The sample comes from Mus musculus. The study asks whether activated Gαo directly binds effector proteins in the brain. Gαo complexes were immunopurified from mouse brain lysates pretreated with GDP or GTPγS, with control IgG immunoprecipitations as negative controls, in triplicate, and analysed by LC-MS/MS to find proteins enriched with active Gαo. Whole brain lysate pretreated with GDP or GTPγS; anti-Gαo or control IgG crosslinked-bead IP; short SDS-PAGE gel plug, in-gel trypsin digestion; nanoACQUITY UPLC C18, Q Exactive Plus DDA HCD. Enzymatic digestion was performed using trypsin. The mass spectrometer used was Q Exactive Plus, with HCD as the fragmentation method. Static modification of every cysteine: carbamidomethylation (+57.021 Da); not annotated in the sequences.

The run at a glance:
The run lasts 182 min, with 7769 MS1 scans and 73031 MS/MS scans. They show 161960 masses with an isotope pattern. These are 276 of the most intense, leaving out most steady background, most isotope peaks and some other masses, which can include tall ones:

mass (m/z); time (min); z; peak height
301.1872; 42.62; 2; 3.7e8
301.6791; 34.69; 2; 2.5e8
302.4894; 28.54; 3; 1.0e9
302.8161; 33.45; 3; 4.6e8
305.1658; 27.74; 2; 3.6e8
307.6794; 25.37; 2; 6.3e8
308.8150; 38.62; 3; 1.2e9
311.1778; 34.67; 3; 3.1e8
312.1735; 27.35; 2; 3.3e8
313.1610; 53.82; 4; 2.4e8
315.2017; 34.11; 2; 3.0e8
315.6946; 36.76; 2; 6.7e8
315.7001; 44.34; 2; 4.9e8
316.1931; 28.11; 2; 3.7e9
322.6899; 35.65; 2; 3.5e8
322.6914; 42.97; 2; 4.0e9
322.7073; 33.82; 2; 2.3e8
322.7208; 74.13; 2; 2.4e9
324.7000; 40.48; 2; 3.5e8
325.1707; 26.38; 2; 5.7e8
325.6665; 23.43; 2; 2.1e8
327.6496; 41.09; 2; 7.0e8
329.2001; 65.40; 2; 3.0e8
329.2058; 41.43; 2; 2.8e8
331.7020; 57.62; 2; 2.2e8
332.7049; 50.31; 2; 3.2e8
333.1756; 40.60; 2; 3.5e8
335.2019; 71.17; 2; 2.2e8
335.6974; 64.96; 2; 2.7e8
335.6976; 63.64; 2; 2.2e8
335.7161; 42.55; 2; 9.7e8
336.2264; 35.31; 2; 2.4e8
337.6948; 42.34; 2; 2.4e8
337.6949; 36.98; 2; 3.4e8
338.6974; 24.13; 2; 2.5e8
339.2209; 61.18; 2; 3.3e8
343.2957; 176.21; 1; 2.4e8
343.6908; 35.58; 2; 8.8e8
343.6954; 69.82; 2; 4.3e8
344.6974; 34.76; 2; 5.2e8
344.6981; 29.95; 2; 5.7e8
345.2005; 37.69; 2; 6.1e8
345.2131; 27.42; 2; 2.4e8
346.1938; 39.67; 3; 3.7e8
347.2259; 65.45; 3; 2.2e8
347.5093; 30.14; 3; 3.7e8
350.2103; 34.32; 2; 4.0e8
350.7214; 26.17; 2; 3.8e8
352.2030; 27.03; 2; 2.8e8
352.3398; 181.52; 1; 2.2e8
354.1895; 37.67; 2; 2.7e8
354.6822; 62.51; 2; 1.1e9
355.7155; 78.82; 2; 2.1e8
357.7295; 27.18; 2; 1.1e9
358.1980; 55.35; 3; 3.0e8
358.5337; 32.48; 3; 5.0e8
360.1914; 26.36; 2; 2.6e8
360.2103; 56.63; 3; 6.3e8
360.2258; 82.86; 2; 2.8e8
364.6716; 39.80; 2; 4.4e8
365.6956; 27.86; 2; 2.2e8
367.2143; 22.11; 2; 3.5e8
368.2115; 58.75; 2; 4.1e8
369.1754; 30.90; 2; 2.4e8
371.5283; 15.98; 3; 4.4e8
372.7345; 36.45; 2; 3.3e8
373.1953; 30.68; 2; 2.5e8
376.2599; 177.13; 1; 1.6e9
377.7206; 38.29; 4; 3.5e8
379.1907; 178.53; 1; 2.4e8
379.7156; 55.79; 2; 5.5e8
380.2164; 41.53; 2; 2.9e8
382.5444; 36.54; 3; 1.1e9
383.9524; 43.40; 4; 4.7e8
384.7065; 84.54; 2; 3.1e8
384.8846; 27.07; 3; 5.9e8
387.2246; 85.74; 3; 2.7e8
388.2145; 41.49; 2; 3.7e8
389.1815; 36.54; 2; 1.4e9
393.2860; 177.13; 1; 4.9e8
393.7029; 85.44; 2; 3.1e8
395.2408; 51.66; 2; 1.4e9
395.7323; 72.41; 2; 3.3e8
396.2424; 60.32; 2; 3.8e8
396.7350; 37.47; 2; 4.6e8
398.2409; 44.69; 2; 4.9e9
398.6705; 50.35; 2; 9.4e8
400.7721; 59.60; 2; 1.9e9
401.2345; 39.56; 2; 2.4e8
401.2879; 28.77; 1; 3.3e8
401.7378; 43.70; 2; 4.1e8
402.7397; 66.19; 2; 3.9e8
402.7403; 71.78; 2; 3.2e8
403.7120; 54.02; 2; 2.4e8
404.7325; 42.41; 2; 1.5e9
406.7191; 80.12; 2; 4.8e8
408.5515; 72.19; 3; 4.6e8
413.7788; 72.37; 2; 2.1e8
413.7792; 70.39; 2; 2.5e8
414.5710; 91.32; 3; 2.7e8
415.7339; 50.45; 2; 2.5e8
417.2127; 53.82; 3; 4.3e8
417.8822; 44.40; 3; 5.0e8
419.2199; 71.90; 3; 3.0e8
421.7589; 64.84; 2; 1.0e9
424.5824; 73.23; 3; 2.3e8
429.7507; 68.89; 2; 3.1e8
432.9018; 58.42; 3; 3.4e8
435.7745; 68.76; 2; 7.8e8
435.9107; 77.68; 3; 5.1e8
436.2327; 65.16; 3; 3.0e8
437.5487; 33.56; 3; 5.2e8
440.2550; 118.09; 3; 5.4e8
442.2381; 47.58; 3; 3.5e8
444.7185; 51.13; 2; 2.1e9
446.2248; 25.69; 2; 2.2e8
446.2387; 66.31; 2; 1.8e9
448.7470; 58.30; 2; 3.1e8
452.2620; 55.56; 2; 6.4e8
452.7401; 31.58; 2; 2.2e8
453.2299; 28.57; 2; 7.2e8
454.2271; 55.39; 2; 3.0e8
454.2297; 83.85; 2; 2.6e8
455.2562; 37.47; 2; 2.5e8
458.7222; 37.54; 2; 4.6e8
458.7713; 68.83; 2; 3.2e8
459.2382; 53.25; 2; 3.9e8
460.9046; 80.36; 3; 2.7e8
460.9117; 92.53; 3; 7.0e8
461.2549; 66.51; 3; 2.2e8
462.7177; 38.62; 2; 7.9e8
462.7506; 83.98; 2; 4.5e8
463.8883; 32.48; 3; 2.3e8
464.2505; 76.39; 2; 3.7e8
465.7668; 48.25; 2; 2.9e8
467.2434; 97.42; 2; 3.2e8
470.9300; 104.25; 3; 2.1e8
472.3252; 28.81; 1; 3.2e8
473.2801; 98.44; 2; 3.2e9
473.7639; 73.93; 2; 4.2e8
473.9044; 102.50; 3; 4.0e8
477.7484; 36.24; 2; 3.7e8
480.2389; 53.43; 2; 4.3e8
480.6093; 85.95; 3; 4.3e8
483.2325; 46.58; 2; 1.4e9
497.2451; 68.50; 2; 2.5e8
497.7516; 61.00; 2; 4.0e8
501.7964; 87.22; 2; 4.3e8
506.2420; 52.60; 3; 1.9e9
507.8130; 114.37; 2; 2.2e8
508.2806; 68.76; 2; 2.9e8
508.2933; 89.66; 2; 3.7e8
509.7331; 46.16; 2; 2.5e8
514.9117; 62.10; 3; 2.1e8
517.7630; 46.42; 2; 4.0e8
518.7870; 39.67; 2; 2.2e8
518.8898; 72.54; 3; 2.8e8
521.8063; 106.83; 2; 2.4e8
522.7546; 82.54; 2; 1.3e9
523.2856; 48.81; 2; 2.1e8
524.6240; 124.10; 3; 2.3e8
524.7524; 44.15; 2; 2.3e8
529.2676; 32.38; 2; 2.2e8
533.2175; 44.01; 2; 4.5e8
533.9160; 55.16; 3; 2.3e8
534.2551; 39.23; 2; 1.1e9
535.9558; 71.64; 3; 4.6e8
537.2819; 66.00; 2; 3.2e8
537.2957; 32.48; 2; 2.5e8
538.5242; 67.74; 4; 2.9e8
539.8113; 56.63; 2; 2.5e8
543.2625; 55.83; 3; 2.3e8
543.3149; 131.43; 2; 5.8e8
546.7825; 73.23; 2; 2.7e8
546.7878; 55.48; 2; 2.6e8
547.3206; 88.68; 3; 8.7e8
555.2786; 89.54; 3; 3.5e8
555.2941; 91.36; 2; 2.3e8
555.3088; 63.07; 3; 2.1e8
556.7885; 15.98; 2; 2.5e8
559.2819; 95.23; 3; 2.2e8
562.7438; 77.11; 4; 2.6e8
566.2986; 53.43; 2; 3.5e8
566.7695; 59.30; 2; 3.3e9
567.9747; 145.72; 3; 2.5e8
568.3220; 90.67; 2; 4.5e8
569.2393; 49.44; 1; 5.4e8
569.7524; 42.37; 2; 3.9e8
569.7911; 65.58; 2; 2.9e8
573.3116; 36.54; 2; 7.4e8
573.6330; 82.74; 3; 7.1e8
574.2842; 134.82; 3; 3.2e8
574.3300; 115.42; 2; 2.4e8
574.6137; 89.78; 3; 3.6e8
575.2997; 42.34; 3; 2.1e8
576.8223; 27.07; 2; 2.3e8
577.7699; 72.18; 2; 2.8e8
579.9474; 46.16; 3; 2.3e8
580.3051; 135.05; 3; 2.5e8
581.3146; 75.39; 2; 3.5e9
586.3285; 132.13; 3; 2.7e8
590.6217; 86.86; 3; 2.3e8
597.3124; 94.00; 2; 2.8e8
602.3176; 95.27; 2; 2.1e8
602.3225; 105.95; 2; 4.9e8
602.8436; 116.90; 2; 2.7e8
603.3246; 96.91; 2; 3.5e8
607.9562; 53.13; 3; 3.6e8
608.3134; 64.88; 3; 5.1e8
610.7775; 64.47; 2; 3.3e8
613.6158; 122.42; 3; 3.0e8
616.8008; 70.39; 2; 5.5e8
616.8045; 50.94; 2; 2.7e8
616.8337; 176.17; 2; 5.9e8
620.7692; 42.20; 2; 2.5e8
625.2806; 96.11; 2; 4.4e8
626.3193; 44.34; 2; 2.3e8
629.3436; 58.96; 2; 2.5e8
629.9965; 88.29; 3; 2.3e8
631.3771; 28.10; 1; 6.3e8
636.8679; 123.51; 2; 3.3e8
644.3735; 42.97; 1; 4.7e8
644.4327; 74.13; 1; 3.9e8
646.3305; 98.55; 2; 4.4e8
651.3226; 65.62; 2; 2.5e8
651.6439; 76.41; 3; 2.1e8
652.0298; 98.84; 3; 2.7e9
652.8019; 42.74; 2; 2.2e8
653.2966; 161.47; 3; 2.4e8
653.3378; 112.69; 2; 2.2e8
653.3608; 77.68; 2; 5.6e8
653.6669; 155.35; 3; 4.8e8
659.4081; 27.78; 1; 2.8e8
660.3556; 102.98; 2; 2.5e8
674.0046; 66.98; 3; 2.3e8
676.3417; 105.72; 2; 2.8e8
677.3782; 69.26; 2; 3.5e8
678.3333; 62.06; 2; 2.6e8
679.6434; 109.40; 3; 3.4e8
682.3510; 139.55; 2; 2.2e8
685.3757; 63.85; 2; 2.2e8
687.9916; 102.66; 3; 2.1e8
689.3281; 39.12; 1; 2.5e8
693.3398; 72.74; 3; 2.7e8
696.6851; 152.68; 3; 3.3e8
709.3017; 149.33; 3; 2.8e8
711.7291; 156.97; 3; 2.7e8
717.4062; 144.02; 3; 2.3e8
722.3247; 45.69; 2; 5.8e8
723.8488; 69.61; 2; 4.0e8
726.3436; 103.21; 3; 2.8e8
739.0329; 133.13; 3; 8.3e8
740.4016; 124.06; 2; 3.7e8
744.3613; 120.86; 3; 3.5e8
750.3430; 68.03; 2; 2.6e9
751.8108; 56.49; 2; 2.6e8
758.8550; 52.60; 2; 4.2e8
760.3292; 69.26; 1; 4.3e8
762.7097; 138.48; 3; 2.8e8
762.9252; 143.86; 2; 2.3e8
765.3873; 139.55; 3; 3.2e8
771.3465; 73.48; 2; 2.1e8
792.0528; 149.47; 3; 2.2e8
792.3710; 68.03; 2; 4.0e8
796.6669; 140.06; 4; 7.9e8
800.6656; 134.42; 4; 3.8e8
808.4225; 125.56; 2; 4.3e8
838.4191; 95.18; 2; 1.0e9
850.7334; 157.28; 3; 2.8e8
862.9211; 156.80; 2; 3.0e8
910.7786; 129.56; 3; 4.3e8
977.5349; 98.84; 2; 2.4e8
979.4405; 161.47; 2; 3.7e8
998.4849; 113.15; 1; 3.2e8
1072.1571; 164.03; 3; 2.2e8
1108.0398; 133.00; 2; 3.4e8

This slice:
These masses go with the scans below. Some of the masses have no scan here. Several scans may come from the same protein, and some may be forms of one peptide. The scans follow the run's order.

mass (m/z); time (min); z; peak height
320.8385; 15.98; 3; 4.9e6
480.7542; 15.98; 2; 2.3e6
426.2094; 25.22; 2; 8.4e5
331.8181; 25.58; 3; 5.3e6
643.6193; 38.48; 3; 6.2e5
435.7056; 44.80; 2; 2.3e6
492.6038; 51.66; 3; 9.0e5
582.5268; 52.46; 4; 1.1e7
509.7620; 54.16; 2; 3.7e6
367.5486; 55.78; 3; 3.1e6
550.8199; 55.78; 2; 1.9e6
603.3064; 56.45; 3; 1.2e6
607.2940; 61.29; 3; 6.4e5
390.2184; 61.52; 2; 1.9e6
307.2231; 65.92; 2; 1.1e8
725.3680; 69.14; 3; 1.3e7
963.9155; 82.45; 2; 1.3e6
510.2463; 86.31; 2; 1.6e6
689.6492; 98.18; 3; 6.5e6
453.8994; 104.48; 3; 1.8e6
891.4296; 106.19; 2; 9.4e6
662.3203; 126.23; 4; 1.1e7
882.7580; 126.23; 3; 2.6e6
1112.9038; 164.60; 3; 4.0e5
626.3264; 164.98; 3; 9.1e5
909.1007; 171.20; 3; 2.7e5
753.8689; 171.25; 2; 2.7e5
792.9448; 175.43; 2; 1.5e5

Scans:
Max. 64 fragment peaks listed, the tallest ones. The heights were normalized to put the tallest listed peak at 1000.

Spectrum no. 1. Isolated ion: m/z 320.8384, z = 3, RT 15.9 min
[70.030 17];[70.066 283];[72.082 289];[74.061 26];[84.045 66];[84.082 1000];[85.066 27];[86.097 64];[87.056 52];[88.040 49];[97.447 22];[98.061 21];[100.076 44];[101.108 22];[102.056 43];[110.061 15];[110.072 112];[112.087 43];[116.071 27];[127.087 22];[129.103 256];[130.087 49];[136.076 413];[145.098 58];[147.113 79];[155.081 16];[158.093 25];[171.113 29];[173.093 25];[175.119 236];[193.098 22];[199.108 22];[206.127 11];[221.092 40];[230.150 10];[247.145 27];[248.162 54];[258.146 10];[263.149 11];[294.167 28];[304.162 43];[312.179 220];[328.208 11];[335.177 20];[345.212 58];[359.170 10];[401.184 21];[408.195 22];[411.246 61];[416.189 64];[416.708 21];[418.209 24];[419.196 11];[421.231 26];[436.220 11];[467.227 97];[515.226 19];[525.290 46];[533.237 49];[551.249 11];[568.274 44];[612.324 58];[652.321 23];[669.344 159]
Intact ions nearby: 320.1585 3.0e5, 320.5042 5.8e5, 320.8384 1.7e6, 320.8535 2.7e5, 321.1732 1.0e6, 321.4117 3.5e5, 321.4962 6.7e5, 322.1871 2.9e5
Peptide call: KYGSNVHR 99%
Protein: Neurabin-2 (Ppp1r9b, Q6R891)
Ions assigned: 72.082 V immonium; 84.082 K-NH3 immonium; 87.056 N immonium; 101.108 a1; 110.072 H immonium; 112.087 R-NH3 immonium; 136.076 Y immonium; 158.093 y1-NH3; 175.119 y1; 206.127 y3²⁺; 263.149 y4²⁺; 294.167 y2-H2O; 312.179 y2; 335.177 y6²⁺; 408.195 y7-NH3²⁺; 411.246 y3; 416.708 y7²⁺; 418.209 b4-H2O; 419.196 b4-NH3; 436.220 b4; 525.290 y4; 533.237 b5-NH3; 612.324 y5; 652.321 y6-NH3; 669.344 y6

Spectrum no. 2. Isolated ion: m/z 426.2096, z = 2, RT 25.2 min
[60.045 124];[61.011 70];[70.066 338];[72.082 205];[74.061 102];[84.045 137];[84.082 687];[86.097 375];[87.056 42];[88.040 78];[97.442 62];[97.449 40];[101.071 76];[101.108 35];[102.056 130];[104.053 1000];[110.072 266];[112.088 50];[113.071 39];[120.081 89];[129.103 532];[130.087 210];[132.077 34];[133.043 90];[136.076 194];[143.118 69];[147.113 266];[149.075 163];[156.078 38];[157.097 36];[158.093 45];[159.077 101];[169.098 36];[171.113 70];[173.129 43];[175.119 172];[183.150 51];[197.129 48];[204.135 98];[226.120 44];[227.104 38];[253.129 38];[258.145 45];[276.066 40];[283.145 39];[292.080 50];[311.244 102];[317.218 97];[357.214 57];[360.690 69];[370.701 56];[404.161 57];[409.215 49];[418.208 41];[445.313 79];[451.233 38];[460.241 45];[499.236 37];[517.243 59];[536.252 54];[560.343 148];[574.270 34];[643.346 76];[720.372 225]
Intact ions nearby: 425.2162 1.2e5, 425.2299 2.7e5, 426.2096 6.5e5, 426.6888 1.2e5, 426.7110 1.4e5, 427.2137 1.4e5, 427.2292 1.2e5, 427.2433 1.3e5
Peptide call: MCDKLGK 99%
Protein: Excitatory amino acid transporter 2 (Slc1a2, P43006)
Ions assigned: 84.082 K-NH3 immonium; 86.097 L/I immonium; 88.040 D immonium; 101.108 K immonium; 104.053 M immonium; 129.103 y1-H2O; 130.087 y1-NH3; 133.043 C(cam) immonium; 147.113 y1; 204.135 y2; 292.080 b2; 317.218 y3; 357.214 internal-DKL; 360.690 y6²⁺; 404.161 internal-CDK; 445.313 y4; 517.243 internal-CDKL; 560.343 y5; 720.372 y6

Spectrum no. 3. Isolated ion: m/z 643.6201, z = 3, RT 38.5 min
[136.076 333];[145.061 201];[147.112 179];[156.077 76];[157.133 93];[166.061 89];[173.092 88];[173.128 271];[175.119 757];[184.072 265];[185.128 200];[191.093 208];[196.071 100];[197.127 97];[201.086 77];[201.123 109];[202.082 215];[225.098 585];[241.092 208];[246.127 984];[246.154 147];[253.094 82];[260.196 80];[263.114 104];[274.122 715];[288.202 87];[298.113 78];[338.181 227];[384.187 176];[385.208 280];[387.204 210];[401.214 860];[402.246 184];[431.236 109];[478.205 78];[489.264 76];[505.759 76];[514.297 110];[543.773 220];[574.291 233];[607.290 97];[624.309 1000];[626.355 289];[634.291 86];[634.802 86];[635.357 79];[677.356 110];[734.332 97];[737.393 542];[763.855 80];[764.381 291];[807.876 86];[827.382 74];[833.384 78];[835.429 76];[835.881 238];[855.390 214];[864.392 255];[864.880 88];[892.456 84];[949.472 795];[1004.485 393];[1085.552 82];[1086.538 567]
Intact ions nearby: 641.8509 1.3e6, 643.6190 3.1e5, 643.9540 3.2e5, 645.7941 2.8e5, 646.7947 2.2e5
Peptide call: GGSGGSTDSHHGGASYIPER 99%
Protein: SH3 and multiple ankyrin repeat domains protein 1 (Shank1, D3YZU1)
Ions assigned: 136.076 Y immonium; 175.119 y1; 184.072 b3-H2O; 202.082 b3; 241.092 b4-H2O; 298.113 b5-H2O; 384.187 y3-NH3; 401.214 y3; 514.297 y4; 543.773 y10²⁺; 677.356 y5; 763.855 y14²⁺; 764.381 y6; 835.429 y7; 835.881 y16²⁺; 855.390 y17-H2O²⁺; 864.392 y17²⁺; 892.456 y8; 949.472 y9; 1086.538 y10

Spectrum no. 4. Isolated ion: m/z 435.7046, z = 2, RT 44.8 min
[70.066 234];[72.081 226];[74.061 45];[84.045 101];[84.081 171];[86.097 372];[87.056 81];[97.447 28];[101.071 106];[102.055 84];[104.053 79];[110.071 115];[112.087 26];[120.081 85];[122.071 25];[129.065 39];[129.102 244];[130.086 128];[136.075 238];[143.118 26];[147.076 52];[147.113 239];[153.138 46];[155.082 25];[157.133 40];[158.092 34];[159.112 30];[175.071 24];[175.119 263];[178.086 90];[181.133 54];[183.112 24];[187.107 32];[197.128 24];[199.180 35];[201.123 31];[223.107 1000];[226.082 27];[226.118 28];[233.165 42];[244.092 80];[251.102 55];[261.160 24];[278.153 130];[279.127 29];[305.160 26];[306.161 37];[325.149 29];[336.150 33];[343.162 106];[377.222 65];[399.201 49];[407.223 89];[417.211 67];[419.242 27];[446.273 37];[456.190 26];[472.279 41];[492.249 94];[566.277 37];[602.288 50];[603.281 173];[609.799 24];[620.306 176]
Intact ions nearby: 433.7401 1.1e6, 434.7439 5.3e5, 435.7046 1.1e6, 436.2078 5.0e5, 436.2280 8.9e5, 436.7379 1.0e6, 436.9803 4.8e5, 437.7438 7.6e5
Peptide call: SYQDVMK 99%
Protein: Spire type actin nucleation factor 1 (Spire1, A0A5H1ZRL1)
Ions assigned: 72.081 V immonium; 84.045 Q-NH3 immonium; 84.081 K-NH3 immonium; 101.071 Q immonium; 104.053 M immonium; 129.102 y1-H2O; 130.086 y1-NH3; 136.075 Y immonium; 147.113 y1; 223.107 a2; 244.092 internal-QD; 251.102 b2; 278.153 y2; 343.162 internal-QDV; 377.222 y3; 492.249 y4; 603.281 y5-NH3; 620.306 y5

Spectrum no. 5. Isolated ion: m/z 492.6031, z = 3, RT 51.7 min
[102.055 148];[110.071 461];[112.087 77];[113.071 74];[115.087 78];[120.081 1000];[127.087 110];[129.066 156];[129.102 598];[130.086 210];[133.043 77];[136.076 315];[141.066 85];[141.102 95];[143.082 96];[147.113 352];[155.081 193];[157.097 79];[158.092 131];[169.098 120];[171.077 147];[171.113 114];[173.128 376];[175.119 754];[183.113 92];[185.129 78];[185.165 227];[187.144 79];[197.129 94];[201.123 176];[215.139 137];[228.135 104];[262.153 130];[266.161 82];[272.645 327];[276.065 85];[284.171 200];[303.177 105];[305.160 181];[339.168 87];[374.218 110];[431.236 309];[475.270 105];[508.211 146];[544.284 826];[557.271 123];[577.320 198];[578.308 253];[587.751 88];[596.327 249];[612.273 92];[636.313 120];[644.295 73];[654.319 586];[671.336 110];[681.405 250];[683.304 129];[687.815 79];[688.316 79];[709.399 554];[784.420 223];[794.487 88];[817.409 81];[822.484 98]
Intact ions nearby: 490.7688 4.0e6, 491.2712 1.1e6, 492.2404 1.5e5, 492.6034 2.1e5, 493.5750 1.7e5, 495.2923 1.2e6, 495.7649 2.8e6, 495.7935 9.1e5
Peptide call: RAPSPSLLPASDHK 90%
Protein: SH3 and multiple ankyrin repeat domains protein 1 (Shank1, D3YZU1)
Ions assigned: 110.071 H immonium; 112.087 R-NH3 immonium; 129.102 y1-H2O; 130.086 y1-NH3; 147.113 y1; 266.161 y2-H2O; 284.171 y2; 508.211 internal-PASDH; 557.271 y5; 578.308 b6-H2O; 636.313 y6-H2O; 654.319 y6; 681.405 a7; 709.399 b7; 794.487 a8; 822.484 b8

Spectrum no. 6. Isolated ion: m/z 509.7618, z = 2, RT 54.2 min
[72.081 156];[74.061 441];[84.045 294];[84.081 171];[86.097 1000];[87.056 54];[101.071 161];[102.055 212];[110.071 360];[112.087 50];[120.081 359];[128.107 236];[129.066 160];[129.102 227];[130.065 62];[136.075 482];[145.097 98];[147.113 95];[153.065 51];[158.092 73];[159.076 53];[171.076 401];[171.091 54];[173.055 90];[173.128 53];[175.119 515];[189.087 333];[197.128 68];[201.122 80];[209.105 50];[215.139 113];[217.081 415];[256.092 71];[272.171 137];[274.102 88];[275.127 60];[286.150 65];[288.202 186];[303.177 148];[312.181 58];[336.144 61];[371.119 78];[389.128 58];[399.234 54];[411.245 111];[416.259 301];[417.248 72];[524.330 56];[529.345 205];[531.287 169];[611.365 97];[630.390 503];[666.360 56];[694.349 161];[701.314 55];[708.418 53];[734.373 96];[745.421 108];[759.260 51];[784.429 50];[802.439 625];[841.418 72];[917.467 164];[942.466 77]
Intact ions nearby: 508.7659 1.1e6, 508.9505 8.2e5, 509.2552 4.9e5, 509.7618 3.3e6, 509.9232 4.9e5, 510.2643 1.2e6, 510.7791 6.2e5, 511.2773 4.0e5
Peptide call: TDGDTLLQR 99%
Protein: Sodium- and chloride-dependent glycine transporter 1 (Slc6a9, P28571)
Ions assigned: 74.061 a1; 84.045 Q-NH3 immonium; 86.097 L/I immonium; 101.071 Q immonium; 112.087 R-NH3 immonium; 158.092 y1-NH3; 173.055 internal-DG; 175.119 y1; 189.087 a2; 197.128 internal-TL-H2O; 215.139 internal-TL; 217.081 b2; 256.092 b3-H2O; 274.102 b3; 286.150 y2-NH3; 303.177 y2; 371.119 b4-H2O; 389.128 b4; 399.234 y3-NH3; 416.259 y3; 529.345 y4; 630.390 y5; 745.421 y6; 784.429 y7-H2O; 802.439 y7; 917.467 y8

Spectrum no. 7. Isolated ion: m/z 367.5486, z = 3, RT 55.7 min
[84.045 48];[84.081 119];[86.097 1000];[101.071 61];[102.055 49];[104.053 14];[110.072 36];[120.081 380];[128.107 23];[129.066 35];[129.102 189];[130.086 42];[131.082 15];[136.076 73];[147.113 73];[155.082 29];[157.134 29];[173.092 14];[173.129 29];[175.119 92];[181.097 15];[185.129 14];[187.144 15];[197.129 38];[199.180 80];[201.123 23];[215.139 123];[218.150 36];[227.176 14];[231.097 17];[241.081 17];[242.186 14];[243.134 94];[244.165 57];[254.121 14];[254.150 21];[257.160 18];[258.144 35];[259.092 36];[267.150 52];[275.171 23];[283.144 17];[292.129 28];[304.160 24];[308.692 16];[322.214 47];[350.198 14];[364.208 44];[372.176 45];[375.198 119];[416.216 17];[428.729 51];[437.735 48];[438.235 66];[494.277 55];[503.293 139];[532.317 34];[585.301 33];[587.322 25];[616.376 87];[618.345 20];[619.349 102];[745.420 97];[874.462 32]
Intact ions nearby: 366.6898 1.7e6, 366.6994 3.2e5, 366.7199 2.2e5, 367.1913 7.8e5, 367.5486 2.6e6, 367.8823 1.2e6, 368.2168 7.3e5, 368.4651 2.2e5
Peptide call: ILEEIKAER 99%
Protein: Spire type actin nucleation factor 1 (Spire1, A0A5H1ZRL1)
Ions assigned: 84.045 E-H2O immonium; 84.081 K-NH3 immonium; 86.097 L/I immonium; 102.055 E immonium; 175.119 y1; 199.180 a2; 215.139 internal-LE-CO; 227.176 b2; 231.097 internal-EE-CO; 241.081 internal-EE-H2O; 242.186 internal-IK; 243.134 internal-LE; 259.092 internal-EE; 304.160 y2; 308.692 y5²⁺; 364.208 y6-H2O²⁺; 372.176 internal-LEE; 375.198 y3; 428.729 y7-H2O²⁺; 437.735 y7²⁺; 494.277 y8²⁺; 503.293 y4; 616.376 y5; 745.420 y6; 874.462 y7

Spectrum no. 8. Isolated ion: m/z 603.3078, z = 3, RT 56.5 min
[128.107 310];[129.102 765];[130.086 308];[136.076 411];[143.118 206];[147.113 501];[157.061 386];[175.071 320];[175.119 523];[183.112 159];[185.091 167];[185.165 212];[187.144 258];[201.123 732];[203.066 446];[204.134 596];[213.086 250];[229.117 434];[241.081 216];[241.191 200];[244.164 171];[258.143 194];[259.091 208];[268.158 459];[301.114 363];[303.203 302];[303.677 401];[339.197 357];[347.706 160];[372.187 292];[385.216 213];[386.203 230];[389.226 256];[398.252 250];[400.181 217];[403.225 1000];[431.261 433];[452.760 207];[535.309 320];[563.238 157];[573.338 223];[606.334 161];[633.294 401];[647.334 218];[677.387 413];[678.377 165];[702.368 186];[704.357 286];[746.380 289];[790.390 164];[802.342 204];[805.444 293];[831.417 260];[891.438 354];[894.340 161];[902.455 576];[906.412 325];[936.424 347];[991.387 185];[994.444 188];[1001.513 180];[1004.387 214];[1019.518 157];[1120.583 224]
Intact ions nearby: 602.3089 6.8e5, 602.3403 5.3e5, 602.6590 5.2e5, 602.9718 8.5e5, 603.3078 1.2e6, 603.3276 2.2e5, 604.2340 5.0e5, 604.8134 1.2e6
Peptide call: VEEESITKGDLETQTK at M+1 85%
Protein: CAP-GLY domain containing linker protein 1 (Clip1, D3Z2Z1)
Ions assigned: 129.102 y1-H2O; 130.086 y1-NH3; 147.113 y1; 201.123 a2; 229.117 b2; 702.368 y6-NH3; 891.438 y8; 1001.513 y9-H2O; 1019.518 y9; 1120.583 y10

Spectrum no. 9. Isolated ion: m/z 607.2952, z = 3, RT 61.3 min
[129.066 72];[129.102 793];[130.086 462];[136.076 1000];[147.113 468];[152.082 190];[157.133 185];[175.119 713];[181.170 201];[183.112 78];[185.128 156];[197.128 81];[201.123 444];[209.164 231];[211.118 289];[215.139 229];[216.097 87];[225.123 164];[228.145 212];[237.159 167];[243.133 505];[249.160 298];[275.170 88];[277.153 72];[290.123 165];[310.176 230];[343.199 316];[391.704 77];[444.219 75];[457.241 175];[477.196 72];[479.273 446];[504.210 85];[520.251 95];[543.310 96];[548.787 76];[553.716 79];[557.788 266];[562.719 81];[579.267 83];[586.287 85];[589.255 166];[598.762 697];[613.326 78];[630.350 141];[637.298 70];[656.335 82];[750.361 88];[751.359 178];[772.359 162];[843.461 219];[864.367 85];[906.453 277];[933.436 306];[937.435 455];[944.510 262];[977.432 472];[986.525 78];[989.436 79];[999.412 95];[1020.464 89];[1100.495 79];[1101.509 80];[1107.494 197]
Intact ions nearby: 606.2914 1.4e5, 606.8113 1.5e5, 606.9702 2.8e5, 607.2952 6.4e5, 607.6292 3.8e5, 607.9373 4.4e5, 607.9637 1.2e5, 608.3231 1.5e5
Peptide call: ARPPGPHSSPSYEFYK 99%
Protein: Ephrin-B3 (Efnb3, O35393)
Ions assigned: 129.102 y1-H2O; 130.086 y1-NH3; 136.076 Y immonium; 147.113 y1; 211.118 b2-NH3; 228.145 b2; 310.176 y2; 391.704 b8-H2O²⁺; 457.241 y3; 477.196 internal-PSYE; 479.273 b5; 586.287 y4; 933.436 y7; 1020.464 y8; 1107.494 y9

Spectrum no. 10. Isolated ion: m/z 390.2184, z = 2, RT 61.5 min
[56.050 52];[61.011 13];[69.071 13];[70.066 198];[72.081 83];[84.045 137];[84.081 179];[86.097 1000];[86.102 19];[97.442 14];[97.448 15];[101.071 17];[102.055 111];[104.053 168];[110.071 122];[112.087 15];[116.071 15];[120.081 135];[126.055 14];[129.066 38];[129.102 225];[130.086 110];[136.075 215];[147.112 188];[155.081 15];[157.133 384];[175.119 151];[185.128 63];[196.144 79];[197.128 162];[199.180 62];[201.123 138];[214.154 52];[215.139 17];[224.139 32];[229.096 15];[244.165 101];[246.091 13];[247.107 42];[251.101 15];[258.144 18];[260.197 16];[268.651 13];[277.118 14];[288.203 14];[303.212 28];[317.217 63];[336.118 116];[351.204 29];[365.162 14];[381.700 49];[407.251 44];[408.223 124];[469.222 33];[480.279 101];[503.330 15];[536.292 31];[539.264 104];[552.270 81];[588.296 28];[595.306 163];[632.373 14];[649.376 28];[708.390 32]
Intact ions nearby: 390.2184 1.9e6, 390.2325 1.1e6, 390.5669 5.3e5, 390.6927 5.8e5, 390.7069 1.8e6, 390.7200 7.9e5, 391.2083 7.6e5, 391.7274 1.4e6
Peptide call: ALDYGLK 65% / ALDYGIK 25% / AIDYGIK 10%
The I/L forms fit the peaks equally well.
Protein: Spire type actin nucleation factor 1 (Spire1, A0A5H1ZRL1) (or a close relative)
Ions assigned for the first candidate: 84.081 K-NH3 immonium; 86.097 L/I immonium; 129.102 y1-H2O; 130.086 y1-NH3; 136.075 Y immonium; 147.112 y1; 157.133 a2; 185.128 b2; 260.197 y2; 317.217 y3; 336.118 internal-DYG; 381.700 p-NH3²⁺; 480.279 y4; 595.306 y5; 708.390 y6

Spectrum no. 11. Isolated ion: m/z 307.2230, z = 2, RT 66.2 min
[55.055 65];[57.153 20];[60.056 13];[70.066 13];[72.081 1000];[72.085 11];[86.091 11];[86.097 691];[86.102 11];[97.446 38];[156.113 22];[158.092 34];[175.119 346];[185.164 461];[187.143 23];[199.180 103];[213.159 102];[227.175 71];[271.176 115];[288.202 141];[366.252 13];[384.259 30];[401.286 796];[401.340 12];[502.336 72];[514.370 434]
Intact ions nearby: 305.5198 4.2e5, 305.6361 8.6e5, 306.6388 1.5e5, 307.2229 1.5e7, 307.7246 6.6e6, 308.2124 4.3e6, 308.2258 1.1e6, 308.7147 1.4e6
Peptide call: no peptide assigned

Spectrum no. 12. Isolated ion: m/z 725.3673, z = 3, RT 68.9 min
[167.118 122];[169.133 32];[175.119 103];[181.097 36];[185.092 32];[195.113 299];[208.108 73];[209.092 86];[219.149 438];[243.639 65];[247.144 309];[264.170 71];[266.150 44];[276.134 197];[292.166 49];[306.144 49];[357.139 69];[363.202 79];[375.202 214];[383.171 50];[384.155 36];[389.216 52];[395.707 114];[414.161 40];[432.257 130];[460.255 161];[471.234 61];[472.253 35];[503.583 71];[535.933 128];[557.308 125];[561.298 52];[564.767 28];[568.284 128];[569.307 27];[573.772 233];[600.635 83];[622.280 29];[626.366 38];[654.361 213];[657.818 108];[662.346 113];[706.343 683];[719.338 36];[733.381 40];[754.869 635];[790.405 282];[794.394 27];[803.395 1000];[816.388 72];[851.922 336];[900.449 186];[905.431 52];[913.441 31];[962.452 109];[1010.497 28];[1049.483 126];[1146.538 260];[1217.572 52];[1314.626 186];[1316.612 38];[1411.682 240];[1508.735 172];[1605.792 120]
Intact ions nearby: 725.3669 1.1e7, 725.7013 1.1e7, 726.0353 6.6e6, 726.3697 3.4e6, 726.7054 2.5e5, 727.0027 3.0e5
Peptide call: VFQPPPPPPAPSGDGATEKER 99%
Protein: Neurabin-2 (Ppp1r9b, Q6R891)
Ions assigned: 167.118 internal-PP-CO; 175.119 y1; 185.092 internal-PS; 195.113 internal-PP; 219.149 a2; 247.144 b2; 266.150 internal-PPA; 276.134 internal-FQ; 292.166 internal-PPP; 357.139 internal-PSGD; 363.202 internal-PPPA; 375.202 b3; 389.216 internal-PPPP; 395.707 y7²⁺; 414.161 internal-PSGDG; 432.257 y3; 460.255 internal-PPPPA; 472.253 b4; 557.308 internal-PPPPPA; 561.298 y4; 564.767 y11-H2O²⁺; 569.307 b5; 573.772 y11²⁺; 600.635 y18³⁺; 657.818 y13²⁺; 662.346 y5; 706.343 y14²⁺; 733.381 y6; 754.869 y15²⁺; 790.405 y7; 794.394 y16-H2O²⁺; 803.395 y16²⁺; 851.922 y17²⁺; 900.449 y18²⁺; 905.431 y8; 962.452 y9; 1049.483 y10; 1146.538 y11; 1217.572 y12; 1314.626 y13; 1411.682 y14; 1508.735 y15; 1605.792 y16

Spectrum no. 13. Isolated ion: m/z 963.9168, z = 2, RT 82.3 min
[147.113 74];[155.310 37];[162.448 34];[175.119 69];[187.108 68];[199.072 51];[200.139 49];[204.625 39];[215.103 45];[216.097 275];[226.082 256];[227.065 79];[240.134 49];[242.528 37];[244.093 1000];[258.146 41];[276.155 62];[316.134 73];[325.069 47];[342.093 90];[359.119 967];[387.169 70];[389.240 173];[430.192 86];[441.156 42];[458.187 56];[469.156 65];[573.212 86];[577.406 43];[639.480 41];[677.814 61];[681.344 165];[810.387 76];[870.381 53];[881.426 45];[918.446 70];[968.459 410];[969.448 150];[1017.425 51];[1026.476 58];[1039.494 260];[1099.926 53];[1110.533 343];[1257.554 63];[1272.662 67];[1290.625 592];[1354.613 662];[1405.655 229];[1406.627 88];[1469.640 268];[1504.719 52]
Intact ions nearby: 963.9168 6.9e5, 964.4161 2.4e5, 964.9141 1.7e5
Peptide call: NEDVDPM(+15.99)AASAEYELEK 99%
Protein: Neurabin-2 (Ppp1r9b, Q6R891)
Ions assigned: 147.113 y1; 187.108 internal-DV-CO; 215.103 internal-DV; 216.097 a2; 226.082 b2-H2O; 227.065 b2-NH3; 244.093 b2; 258.146 y2-H2O; 276.155 y2; 316.134 internal-PM(+15.99)A; 342.093 b3-NH3; 359.119 b3; 387.169 internal-PM(+15.99)AA; 389.240 y3; 430.192 a4; 441.156 b4-NH3; 458.187 b4; 573.212 b5; 677.814 y12²⁺; 681.344 y5; 810.387 y6; 881.426 y7; 968.459 y8; 1039.494 y9; 1110.533 y10; 1257.554 y11; 1290.625 y12-CH4SO; 1354.613 y12; 1405.655 y13-CH4SO; 1469.640 y13; 1504.719 y14-CH4SO

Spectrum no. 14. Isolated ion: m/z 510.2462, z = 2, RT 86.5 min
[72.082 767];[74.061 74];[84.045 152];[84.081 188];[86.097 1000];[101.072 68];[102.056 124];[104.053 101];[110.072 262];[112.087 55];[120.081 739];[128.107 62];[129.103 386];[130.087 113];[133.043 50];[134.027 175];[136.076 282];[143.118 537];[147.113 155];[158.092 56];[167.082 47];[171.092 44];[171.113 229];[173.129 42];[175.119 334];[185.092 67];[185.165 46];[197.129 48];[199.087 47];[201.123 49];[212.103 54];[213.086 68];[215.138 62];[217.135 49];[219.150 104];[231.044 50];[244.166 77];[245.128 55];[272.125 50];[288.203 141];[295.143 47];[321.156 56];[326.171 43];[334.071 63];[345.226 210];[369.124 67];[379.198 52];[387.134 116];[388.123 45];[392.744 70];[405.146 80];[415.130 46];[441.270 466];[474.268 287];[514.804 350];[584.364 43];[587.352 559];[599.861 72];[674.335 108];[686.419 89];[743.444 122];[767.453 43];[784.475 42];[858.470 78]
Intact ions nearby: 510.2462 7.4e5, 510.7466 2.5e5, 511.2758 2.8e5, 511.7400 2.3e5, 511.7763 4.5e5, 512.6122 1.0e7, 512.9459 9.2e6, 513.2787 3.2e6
Peptide call: no reliable match

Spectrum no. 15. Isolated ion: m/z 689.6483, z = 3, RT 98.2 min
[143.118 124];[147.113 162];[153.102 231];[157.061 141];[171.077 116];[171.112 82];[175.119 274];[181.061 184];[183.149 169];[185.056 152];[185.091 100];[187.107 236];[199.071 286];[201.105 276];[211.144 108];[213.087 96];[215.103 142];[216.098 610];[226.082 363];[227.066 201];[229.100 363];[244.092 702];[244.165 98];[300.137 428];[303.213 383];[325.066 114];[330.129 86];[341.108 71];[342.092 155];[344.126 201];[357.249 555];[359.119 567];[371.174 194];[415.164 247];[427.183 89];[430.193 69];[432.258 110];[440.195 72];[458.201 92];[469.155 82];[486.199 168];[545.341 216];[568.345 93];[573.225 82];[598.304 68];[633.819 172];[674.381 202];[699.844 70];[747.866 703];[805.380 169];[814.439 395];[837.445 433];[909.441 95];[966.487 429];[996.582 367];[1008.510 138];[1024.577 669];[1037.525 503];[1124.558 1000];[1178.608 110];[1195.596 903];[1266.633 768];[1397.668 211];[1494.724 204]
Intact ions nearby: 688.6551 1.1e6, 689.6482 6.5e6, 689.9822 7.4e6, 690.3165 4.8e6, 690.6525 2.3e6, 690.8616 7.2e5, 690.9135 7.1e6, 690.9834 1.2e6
Relative to scan 13, the neutral mass is about 140.10 Da heavier. The peaks in common include that scan's b2 and b3. Shifted by that mass, divided by the ion's charge: that scan's y11 to 1397.668 (y12 here), y12 to 1494.724 (y13 here), y12²⁺ to 747.866 (y13²⁺ here).
Peptide call: NEDVDPMAASAEYELEKR 99%
Protein: Neurabin-2 (Ppp1r9b, Q6R891)
Ions assigned: 175.119 y1; 185.091 internal-DP-CO; 187.107 internal-DV-CO; 201.105 internal-PM-CO; 213.087 internal-DP; 215.103 internal-DV; 216.098 a2; 226.082 b2-H2O; 227.066 b2-NH3; 229.100 internal-PM; 244.092 b2; 300.137 internal-PMA; 303.213 y2; 330.129 internal-DVD; 341.108 b3-H2O; 342.092 b3-NH3; 344.126 internal-DPM; 359.119 b3; 371.174 internal-PMAA; 415.164 internal-DPMA; 427.183 internal-DVDP; 432.258 y3; 545.341 y4; 598.304 y10²⁺; 633.819 y11²⁺; 674.381 y5; 747.866 y13²⁺; 805.380 y14²⁺; 837.445 y6; 966.487 y7; 1037.525 y8; 1124.558 y9; 1195.596 y10; 1266.633 y11; 1397.668 y12; 1494.724 y13

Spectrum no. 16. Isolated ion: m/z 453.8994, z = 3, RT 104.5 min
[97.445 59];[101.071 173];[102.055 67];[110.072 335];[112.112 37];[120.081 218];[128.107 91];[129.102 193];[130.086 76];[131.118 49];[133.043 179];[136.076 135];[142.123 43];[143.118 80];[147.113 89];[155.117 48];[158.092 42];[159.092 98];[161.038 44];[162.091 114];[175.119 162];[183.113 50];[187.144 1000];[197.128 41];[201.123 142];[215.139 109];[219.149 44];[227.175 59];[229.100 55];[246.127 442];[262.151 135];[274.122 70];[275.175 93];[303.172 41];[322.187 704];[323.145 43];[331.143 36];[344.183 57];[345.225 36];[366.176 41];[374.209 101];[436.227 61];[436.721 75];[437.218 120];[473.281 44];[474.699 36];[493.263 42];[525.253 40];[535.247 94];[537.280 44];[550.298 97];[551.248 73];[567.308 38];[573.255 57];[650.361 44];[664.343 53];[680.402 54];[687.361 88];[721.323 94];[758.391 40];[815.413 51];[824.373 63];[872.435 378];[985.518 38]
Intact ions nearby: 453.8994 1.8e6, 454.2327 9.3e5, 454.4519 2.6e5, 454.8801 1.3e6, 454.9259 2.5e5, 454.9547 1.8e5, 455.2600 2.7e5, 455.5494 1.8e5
Peptide call: TLCLGGAHIDFR 99%
Protein: SH3 and multiple ankyrin repeat domains protein 1 (Shank1, D3YZU1)
Ions assigned: 110.072 H immonium; 120.081 F immonium; 133.043 C(cam) immonium; 158.092 y1-NH3; 175.119 y1; 187.144 a2; 197.128 b2-H2O; 215.139 b2; 246.127 internal-LC-CO; 274.122 internal-LC; 322.187 y2; 323.145 internal-GGAH; 331.143 internal-CLG; 344.183 y5²⁺; 366.176 internal-HID; 436.721 y8²⁺; 437.218 y3; 493.263 y9²⁺; 550.298 y4; 687.361 y5; 758.391 y6; 815.413 y7; 872.435 y8; 985.518 y9

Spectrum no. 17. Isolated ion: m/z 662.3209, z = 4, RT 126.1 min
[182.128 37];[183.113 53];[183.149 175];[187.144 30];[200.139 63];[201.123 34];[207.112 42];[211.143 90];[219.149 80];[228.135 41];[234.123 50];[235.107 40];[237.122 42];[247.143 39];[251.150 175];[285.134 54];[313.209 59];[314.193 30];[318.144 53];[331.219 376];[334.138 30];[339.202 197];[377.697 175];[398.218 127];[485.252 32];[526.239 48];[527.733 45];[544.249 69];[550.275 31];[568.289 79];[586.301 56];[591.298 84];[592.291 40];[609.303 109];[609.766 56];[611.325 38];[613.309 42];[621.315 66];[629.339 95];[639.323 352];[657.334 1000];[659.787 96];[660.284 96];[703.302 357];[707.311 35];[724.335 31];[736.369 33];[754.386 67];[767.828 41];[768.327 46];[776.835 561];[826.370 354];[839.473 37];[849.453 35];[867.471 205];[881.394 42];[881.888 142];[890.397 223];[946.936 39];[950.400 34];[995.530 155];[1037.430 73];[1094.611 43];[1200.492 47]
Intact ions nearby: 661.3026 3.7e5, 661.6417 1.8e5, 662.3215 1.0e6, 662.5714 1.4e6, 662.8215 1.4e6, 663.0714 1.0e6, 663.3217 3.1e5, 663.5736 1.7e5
Peptide call: IHFSTAPIQVFSTYSNEDYDRR 99%
Protein: Neurabin-2 (Ppp1r9b, Q6R891)
Ions assigned: 183.149 internal-PI-CO; 200.139 internal-QV-CO; 207.112 internal-FS-CO; 211.143 internal-PI; 219.149 internal-VF-CO; 228.135 internal-QV; 234.123 b4-H2O²⁺; 235.107 internal-FS; 247.143 internal-VF; 251.150 b2; 285.134 y6³⁺; 313.209 y2-H2O; 314.193 y2-NH3; 331.219 y2; 339.202 internal-PIQ; 377.697 b7²⁺; 398.218 b3; 485.252 b4; 527.733 y8²⁺; 568.289 b5-H2O; 586.301 b5; 591.298 y4-H2O; 609.303 y4; 629.339 a6; 639.323 b6-H2O; 657.334 b6; 659.787 y10²⁺; 660.284 y10²⁺+i; 703.302 y11²⁺; 707.311 y5-NH3; 724.335 y5; 736.369 b7-H2O; 754.386 b7; 767.828 y12-H2O²⁺; 768.327 y12-NH3²⁺; 776.835 y12²⁺; 826.370 y13²⁺; 839.473 a8; 849.453 b8-H2O; 867.471 b8; 881.394 y14-H2O²⁺; 881.888 y14-NH3²⁺; 890.397 y14²⁺; 946.936 y15²⁺; 950.400 y7-NH3; 995.530 b9; 1037.430 y8-NH3; 1200.492 y9-NH3

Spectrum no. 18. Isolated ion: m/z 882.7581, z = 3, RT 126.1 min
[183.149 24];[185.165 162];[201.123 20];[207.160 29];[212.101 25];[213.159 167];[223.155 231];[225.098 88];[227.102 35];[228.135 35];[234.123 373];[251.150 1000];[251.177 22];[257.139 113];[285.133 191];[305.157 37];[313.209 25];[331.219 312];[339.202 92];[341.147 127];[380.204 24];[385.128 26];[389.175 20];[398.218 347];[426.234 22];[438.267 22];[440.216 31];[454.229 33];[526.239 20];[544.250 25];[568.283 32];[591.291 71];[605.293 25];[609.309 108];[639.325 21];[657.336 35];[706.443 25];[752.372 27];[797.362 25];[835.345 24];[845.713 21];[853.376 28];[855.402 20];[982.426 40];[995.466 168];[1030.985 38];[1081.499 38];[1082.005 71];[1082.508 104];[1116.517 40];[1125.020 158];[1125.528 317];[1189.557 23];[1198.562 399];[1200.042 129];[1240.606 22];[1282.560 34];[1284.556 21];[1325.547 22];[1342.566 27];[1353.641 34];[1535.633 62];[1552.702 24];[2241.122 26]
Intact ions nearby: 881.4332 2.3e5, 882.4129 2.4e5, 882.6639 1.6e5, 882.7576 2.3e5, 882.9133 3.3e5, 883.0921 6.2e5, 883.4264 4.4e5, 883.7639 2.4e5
Same neutral mass as scan 17, in a different charge state and at about the same time. The peaks in common include that scan's b2, b3, b6, y2 and y4.
Peptide call: IHFSTAPIQVFSTYSNEDYDRR 90%
Protein: Neurabin-2 (Ppp1r9b, Q6R891)
Ions assigned: 223.155 a2; 228.135 internal-QV; 234.123 b4-H2O²⁺; 251.150 b2; 257.139 internal-HF-CO; 285.133 internal-HF; 305.157 y4²⁺; 313.209 y2-H2O; 331.219 y2; 339.202 internal-PIQ; 380.204 b3-H2O; 398.218 b3; 438.267 internal-PIQV; 568.283 b5-H2O; 591.291 y4-H2O; 609.309 y4; 639.325 b6-H2O; 657.336 b6; 853.376 y6; 995.466 y16²⁺; 1030.985 y17²⁺; 1081.499 y18²⁺; 1082.005 y18²⁺+i; 1082.508 y18²⁺+2i; 1116.517 y19-NH3²⁺; 1125.020 y19²⁺; 1125.528 y19²⁺+i; 1189.557 y20-H2O²⁺; 1198.562 y20²⁺; 1535.633 y12-NH3

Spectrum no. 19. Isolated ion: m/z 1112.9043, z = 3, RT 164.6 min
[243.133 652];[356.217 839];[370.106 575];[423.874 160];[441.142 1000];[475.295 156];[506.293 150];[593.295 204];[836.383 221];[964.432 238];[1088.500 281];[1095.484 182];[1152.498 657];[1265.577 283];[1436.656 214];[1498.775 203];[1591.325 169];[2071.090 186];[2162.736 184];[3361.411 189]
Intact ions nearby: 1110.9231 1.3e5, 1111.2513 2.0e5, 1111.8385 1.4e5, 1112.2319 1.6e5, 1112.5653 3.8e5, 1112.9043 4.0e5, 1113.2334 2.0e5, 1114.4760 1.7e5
Peptide call: LELFPVELEKDSEGLGISIIGMGAGADM(+15.99)GLEK at M+2 90%
Protein: Neurabin-2 (Ppp1r9b, Q6R891)
Ions assigned: 243.133 b2; 356.217 b3; 593.295 y5; 836.383 y8; 964.432 y10; 1088.500 y12-CH4SO; 1095.484 y11; 1152.498 y12; 1265.577 y13

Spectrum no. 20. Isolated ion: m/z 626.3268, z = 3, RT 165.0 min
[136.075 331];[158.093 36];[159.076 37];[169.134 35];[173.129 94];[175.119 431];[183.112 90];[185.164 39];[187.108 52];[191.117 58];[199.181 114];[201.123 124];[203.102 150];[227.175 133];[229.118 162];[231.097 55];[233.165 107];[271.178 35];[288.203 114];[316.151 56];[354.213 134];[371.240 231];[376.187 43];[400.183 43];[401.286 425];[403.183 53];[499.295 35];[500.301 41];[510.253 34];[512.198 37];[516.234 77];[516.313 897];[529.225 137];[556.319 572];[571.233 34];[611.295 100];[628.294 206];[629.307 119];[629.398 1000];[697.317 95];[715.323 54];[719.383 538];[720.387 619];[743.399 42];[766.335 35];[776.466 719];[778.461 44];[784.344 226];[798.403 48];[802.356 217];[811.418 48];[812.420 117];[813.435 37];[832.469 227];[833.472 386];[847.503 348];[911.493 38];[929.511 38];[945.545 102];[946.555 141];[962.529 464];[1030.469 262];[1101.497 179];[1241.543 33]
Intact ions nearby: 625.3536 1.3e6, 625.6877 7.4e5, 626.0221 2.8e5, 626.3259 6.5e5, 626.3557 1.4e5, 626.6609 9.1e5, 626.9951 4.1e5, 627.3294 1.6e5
Peptide call: (+42.01)-KNDEVSSLDAFLDLIR 85%
Protein: Excitatory amino acid transporter 2 (Slc1a2, P43006)
Ions assigned: 158.093 y1-NH3; 173.129 internal-SL-CO; 175.119 y1; 183.112 internal-SL-H2O; 187.108 internal-VS; 199.181 internal-LI-CO; 201.123 internal-SL; 227.175 internal-LI; 229.118 internal-EV; 271.178 y2-NH3; 288.203 y2; 316.151 internal-EVS; 376.187 internal-FLD; 400.183 b3; 401.286 y3; 403.183 internal-EVSS; 512.198 b4-NH3; 516.313 y4; 529.225 b4; 628.294 b5; 629.398 y5; 697.317 b6-H2O; 715.323 b6; 776.466 y6; 784.344 b7-H2O; 802.356 b7; 847.503 y7; 962.529 y8; 1030.469 b9; 1101.497 b10

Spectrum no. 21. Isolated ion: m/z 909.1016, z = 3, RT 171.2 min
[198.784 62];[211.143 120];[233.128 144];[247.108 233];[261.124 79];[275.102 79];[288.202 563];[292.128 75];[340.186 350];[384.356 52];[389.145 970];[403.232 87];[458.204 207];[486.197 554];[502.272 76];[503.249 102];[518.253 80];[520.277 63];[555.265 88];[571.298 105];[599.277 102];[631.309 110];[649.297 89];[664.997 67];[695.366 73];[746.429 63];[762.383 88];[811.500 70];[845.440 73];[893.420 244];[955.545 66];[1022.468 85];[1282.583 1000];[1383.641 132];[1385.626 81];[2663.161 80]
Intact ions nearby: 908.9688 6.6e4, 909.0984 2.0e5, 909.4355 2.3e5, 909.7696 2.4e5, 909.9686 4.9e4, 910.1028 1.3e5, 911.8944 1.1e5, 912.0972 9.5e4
Peptide call: (-17.03)-QYNPLPIEYQLTPYEMLMDDIR 99%
Protein: Spire type actin nucleation factor 1 (Spire1, A0A5H1ZRL1)
Ions assigned: 211.143 internal-PL; 233.128 internal-PY-CO; 247.108 a2; 261.124 internal-PY; 275.102 b2; 288.202 y2; 292.128 internal-YQ; 340.186 internal-PIE; 389.145 b3; 403.232 y3; 458.204 a4; 486.197 b4; 503.249 internal-PIEY; 518.253 y4; 599.277 b5; 631.309 internal-PIEYQ; 649.297 y5; 762.383 y6; 893.420 y7; 1022.468 y8; 1282.583 y10; 1383.641 y11

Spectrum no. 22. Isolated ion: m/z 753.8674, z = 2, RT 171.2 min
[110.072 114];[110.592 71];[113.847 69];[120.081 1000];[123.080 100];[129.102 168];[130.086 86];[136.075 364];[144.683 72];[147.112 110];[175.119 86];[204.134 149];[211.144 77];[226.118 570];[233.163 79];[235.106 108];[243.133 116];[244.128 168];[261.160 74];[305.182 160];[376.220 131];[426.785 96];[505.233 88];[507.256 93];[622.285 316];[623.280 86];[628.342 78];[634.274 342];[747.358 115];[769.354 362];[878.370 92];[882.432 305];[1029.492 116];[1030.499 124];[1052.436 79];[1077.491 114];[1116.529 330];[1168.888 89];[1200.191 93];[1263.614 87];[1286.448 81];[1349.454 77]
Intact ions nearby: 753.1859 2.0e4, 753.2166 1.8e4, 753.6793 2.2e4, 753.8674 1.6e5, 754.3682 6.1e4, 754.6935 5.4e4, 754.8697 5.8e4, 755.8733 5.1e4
Peptide call: GSVFSFLFDMATGK 99%
Protein: WD repeat-containing protein 13 (Wdr13, Q91V09)
Ions assigned: 120.081 F immonium; 129.102 y1-H2O; 130.086 y1-NH3; 147.112 y1; 204.134 y2; 226.118 b3-H2O; 233.163 internal-FL-CO; 235.106 internal-FS; 244.128 b3; 261.160 internal-FL; 305.182 y3; 376.220 y4; 507.256 y5; 622.285 y6; 769.354 y7; 882.432 y8; 1029.492 y9; 1030.499 y9+i; 1116.529 y10; 1263.614 y11

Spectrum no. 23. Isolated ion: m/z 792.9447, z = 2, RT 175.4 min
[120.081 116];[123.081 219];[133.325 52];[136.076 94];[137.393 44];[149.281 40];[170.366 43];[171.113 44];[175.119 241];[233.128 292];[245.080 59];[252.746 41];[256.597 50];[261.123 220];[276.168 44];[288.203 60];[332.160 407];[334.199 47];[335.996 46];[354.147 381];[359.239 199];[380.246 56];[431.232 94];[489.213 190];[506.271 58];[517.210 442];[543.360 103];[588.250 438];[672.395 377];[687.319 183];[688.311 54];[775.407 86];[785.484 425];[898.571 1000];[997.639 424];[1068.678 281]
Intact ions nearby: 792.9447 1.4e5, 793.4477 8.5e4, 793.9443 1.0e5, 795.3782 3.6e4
Peptide call: not identified

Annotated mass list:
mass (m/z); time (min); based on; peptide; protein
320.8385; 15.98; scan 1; KYGSNVHR; Ppp1r9b
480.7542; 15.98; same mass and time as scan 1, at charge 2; KYGSNVHR; Ppp1r9b
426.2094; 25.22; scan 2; MCDKLGK; Slc1a2
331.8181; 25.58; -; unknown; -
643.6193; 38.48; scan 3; GGSGGSTDSHHGGASYIPER; Shank1
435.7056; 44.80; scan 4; SYQDVMK; Spire1
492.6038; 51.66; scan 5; RAPSPSLLPASDHK; Shank1
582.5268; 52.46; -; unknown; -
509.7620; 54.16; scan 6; TDGDTLLQR; Slc6a9
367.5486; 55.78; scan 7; ILEEIKAER; Spire1
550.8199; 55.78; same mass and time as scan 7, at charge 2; ILEEIKAER; Spire1
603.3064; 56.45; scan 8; VEEESITKGDLETQTK at M+1; Clip1
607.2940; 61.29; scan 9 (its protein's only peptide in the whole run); ARPPGPHSSPSYEFYK; Efnb3 (rests on one peptide)
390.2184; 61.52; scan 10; ALDYGLK (I or L uncertain); Spire1 (or a close relative)
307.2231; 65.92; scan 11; unknown; -
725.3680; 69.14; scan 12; VFQPPPPPPAPSGDGATEKER; Ppp1r9b
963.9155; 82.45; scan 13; NEDVDPM(+15.99)AASAEYELEK; Ppp1r9b
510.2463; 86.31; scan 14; unknown; -
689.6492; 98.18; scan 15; NEDVDPMAASAEYELEKR; Ppp1r9b
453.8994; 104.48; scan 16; TLCLGGAHIDFR; Shank1
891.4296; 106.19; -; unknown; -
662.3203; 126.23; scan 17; IHFSTAPIQVFSTYSNEDYDRR; Ppp1r9b
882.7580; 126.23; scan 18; IHFSTAPIQVFSTYSNEDYDRR; Ppp1r9b
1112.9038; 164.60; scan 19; LELFPVELEKDSEGLGISIIGMGAGADM(+15.99)GLEK at M+2; Ppp1r9b
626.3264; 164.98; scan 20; (+42.01)-KNDEVSSLDAFLDLIR; Slc1a2
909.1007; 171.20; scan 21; (-17.03)-QYNPLPIEYQLTPYEMLMDDIR; Spire1
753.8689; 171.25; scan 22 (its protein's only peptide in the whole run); GSVFSFLFDMATGK; Wdr13 (rests on one peptide)
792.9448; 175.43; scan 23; unknown; -

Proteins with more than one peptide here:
- Scans 1, 12, 13, 15, 17, 18 and 19: 6 peptides of Neurabin-2 (Ppp1r9b, Q6R891). These scans cover residues 49-56, 250-270, 449-488 and 492-523 of its 817 residues.
- Scans 2 and 20: 2 peptides of Excitatory amino acid transporter 2 (Slc1a2, P43006). These scans cover residues 37-43 and 158-173 of its 572 residues.
- Scans 3, 5 and 16: 3 peptides of SH3 and multiple ankyrin repeat domains protein 1 (Shank1, D3YZU1). These scans cover residues 232-243, 1902-1921 and 2003-2016 of its 2167 residues.
- Scans 4, 7, 10 and 21: 4 peptides of Spire type actin nucleation factor 1 (Spire1, A0A5H1ZRL1). These scans cover residues 122-128, 182-188, 280-301 and 360-368 of its 743 residues. 1 of the peptides could also come from a close relative.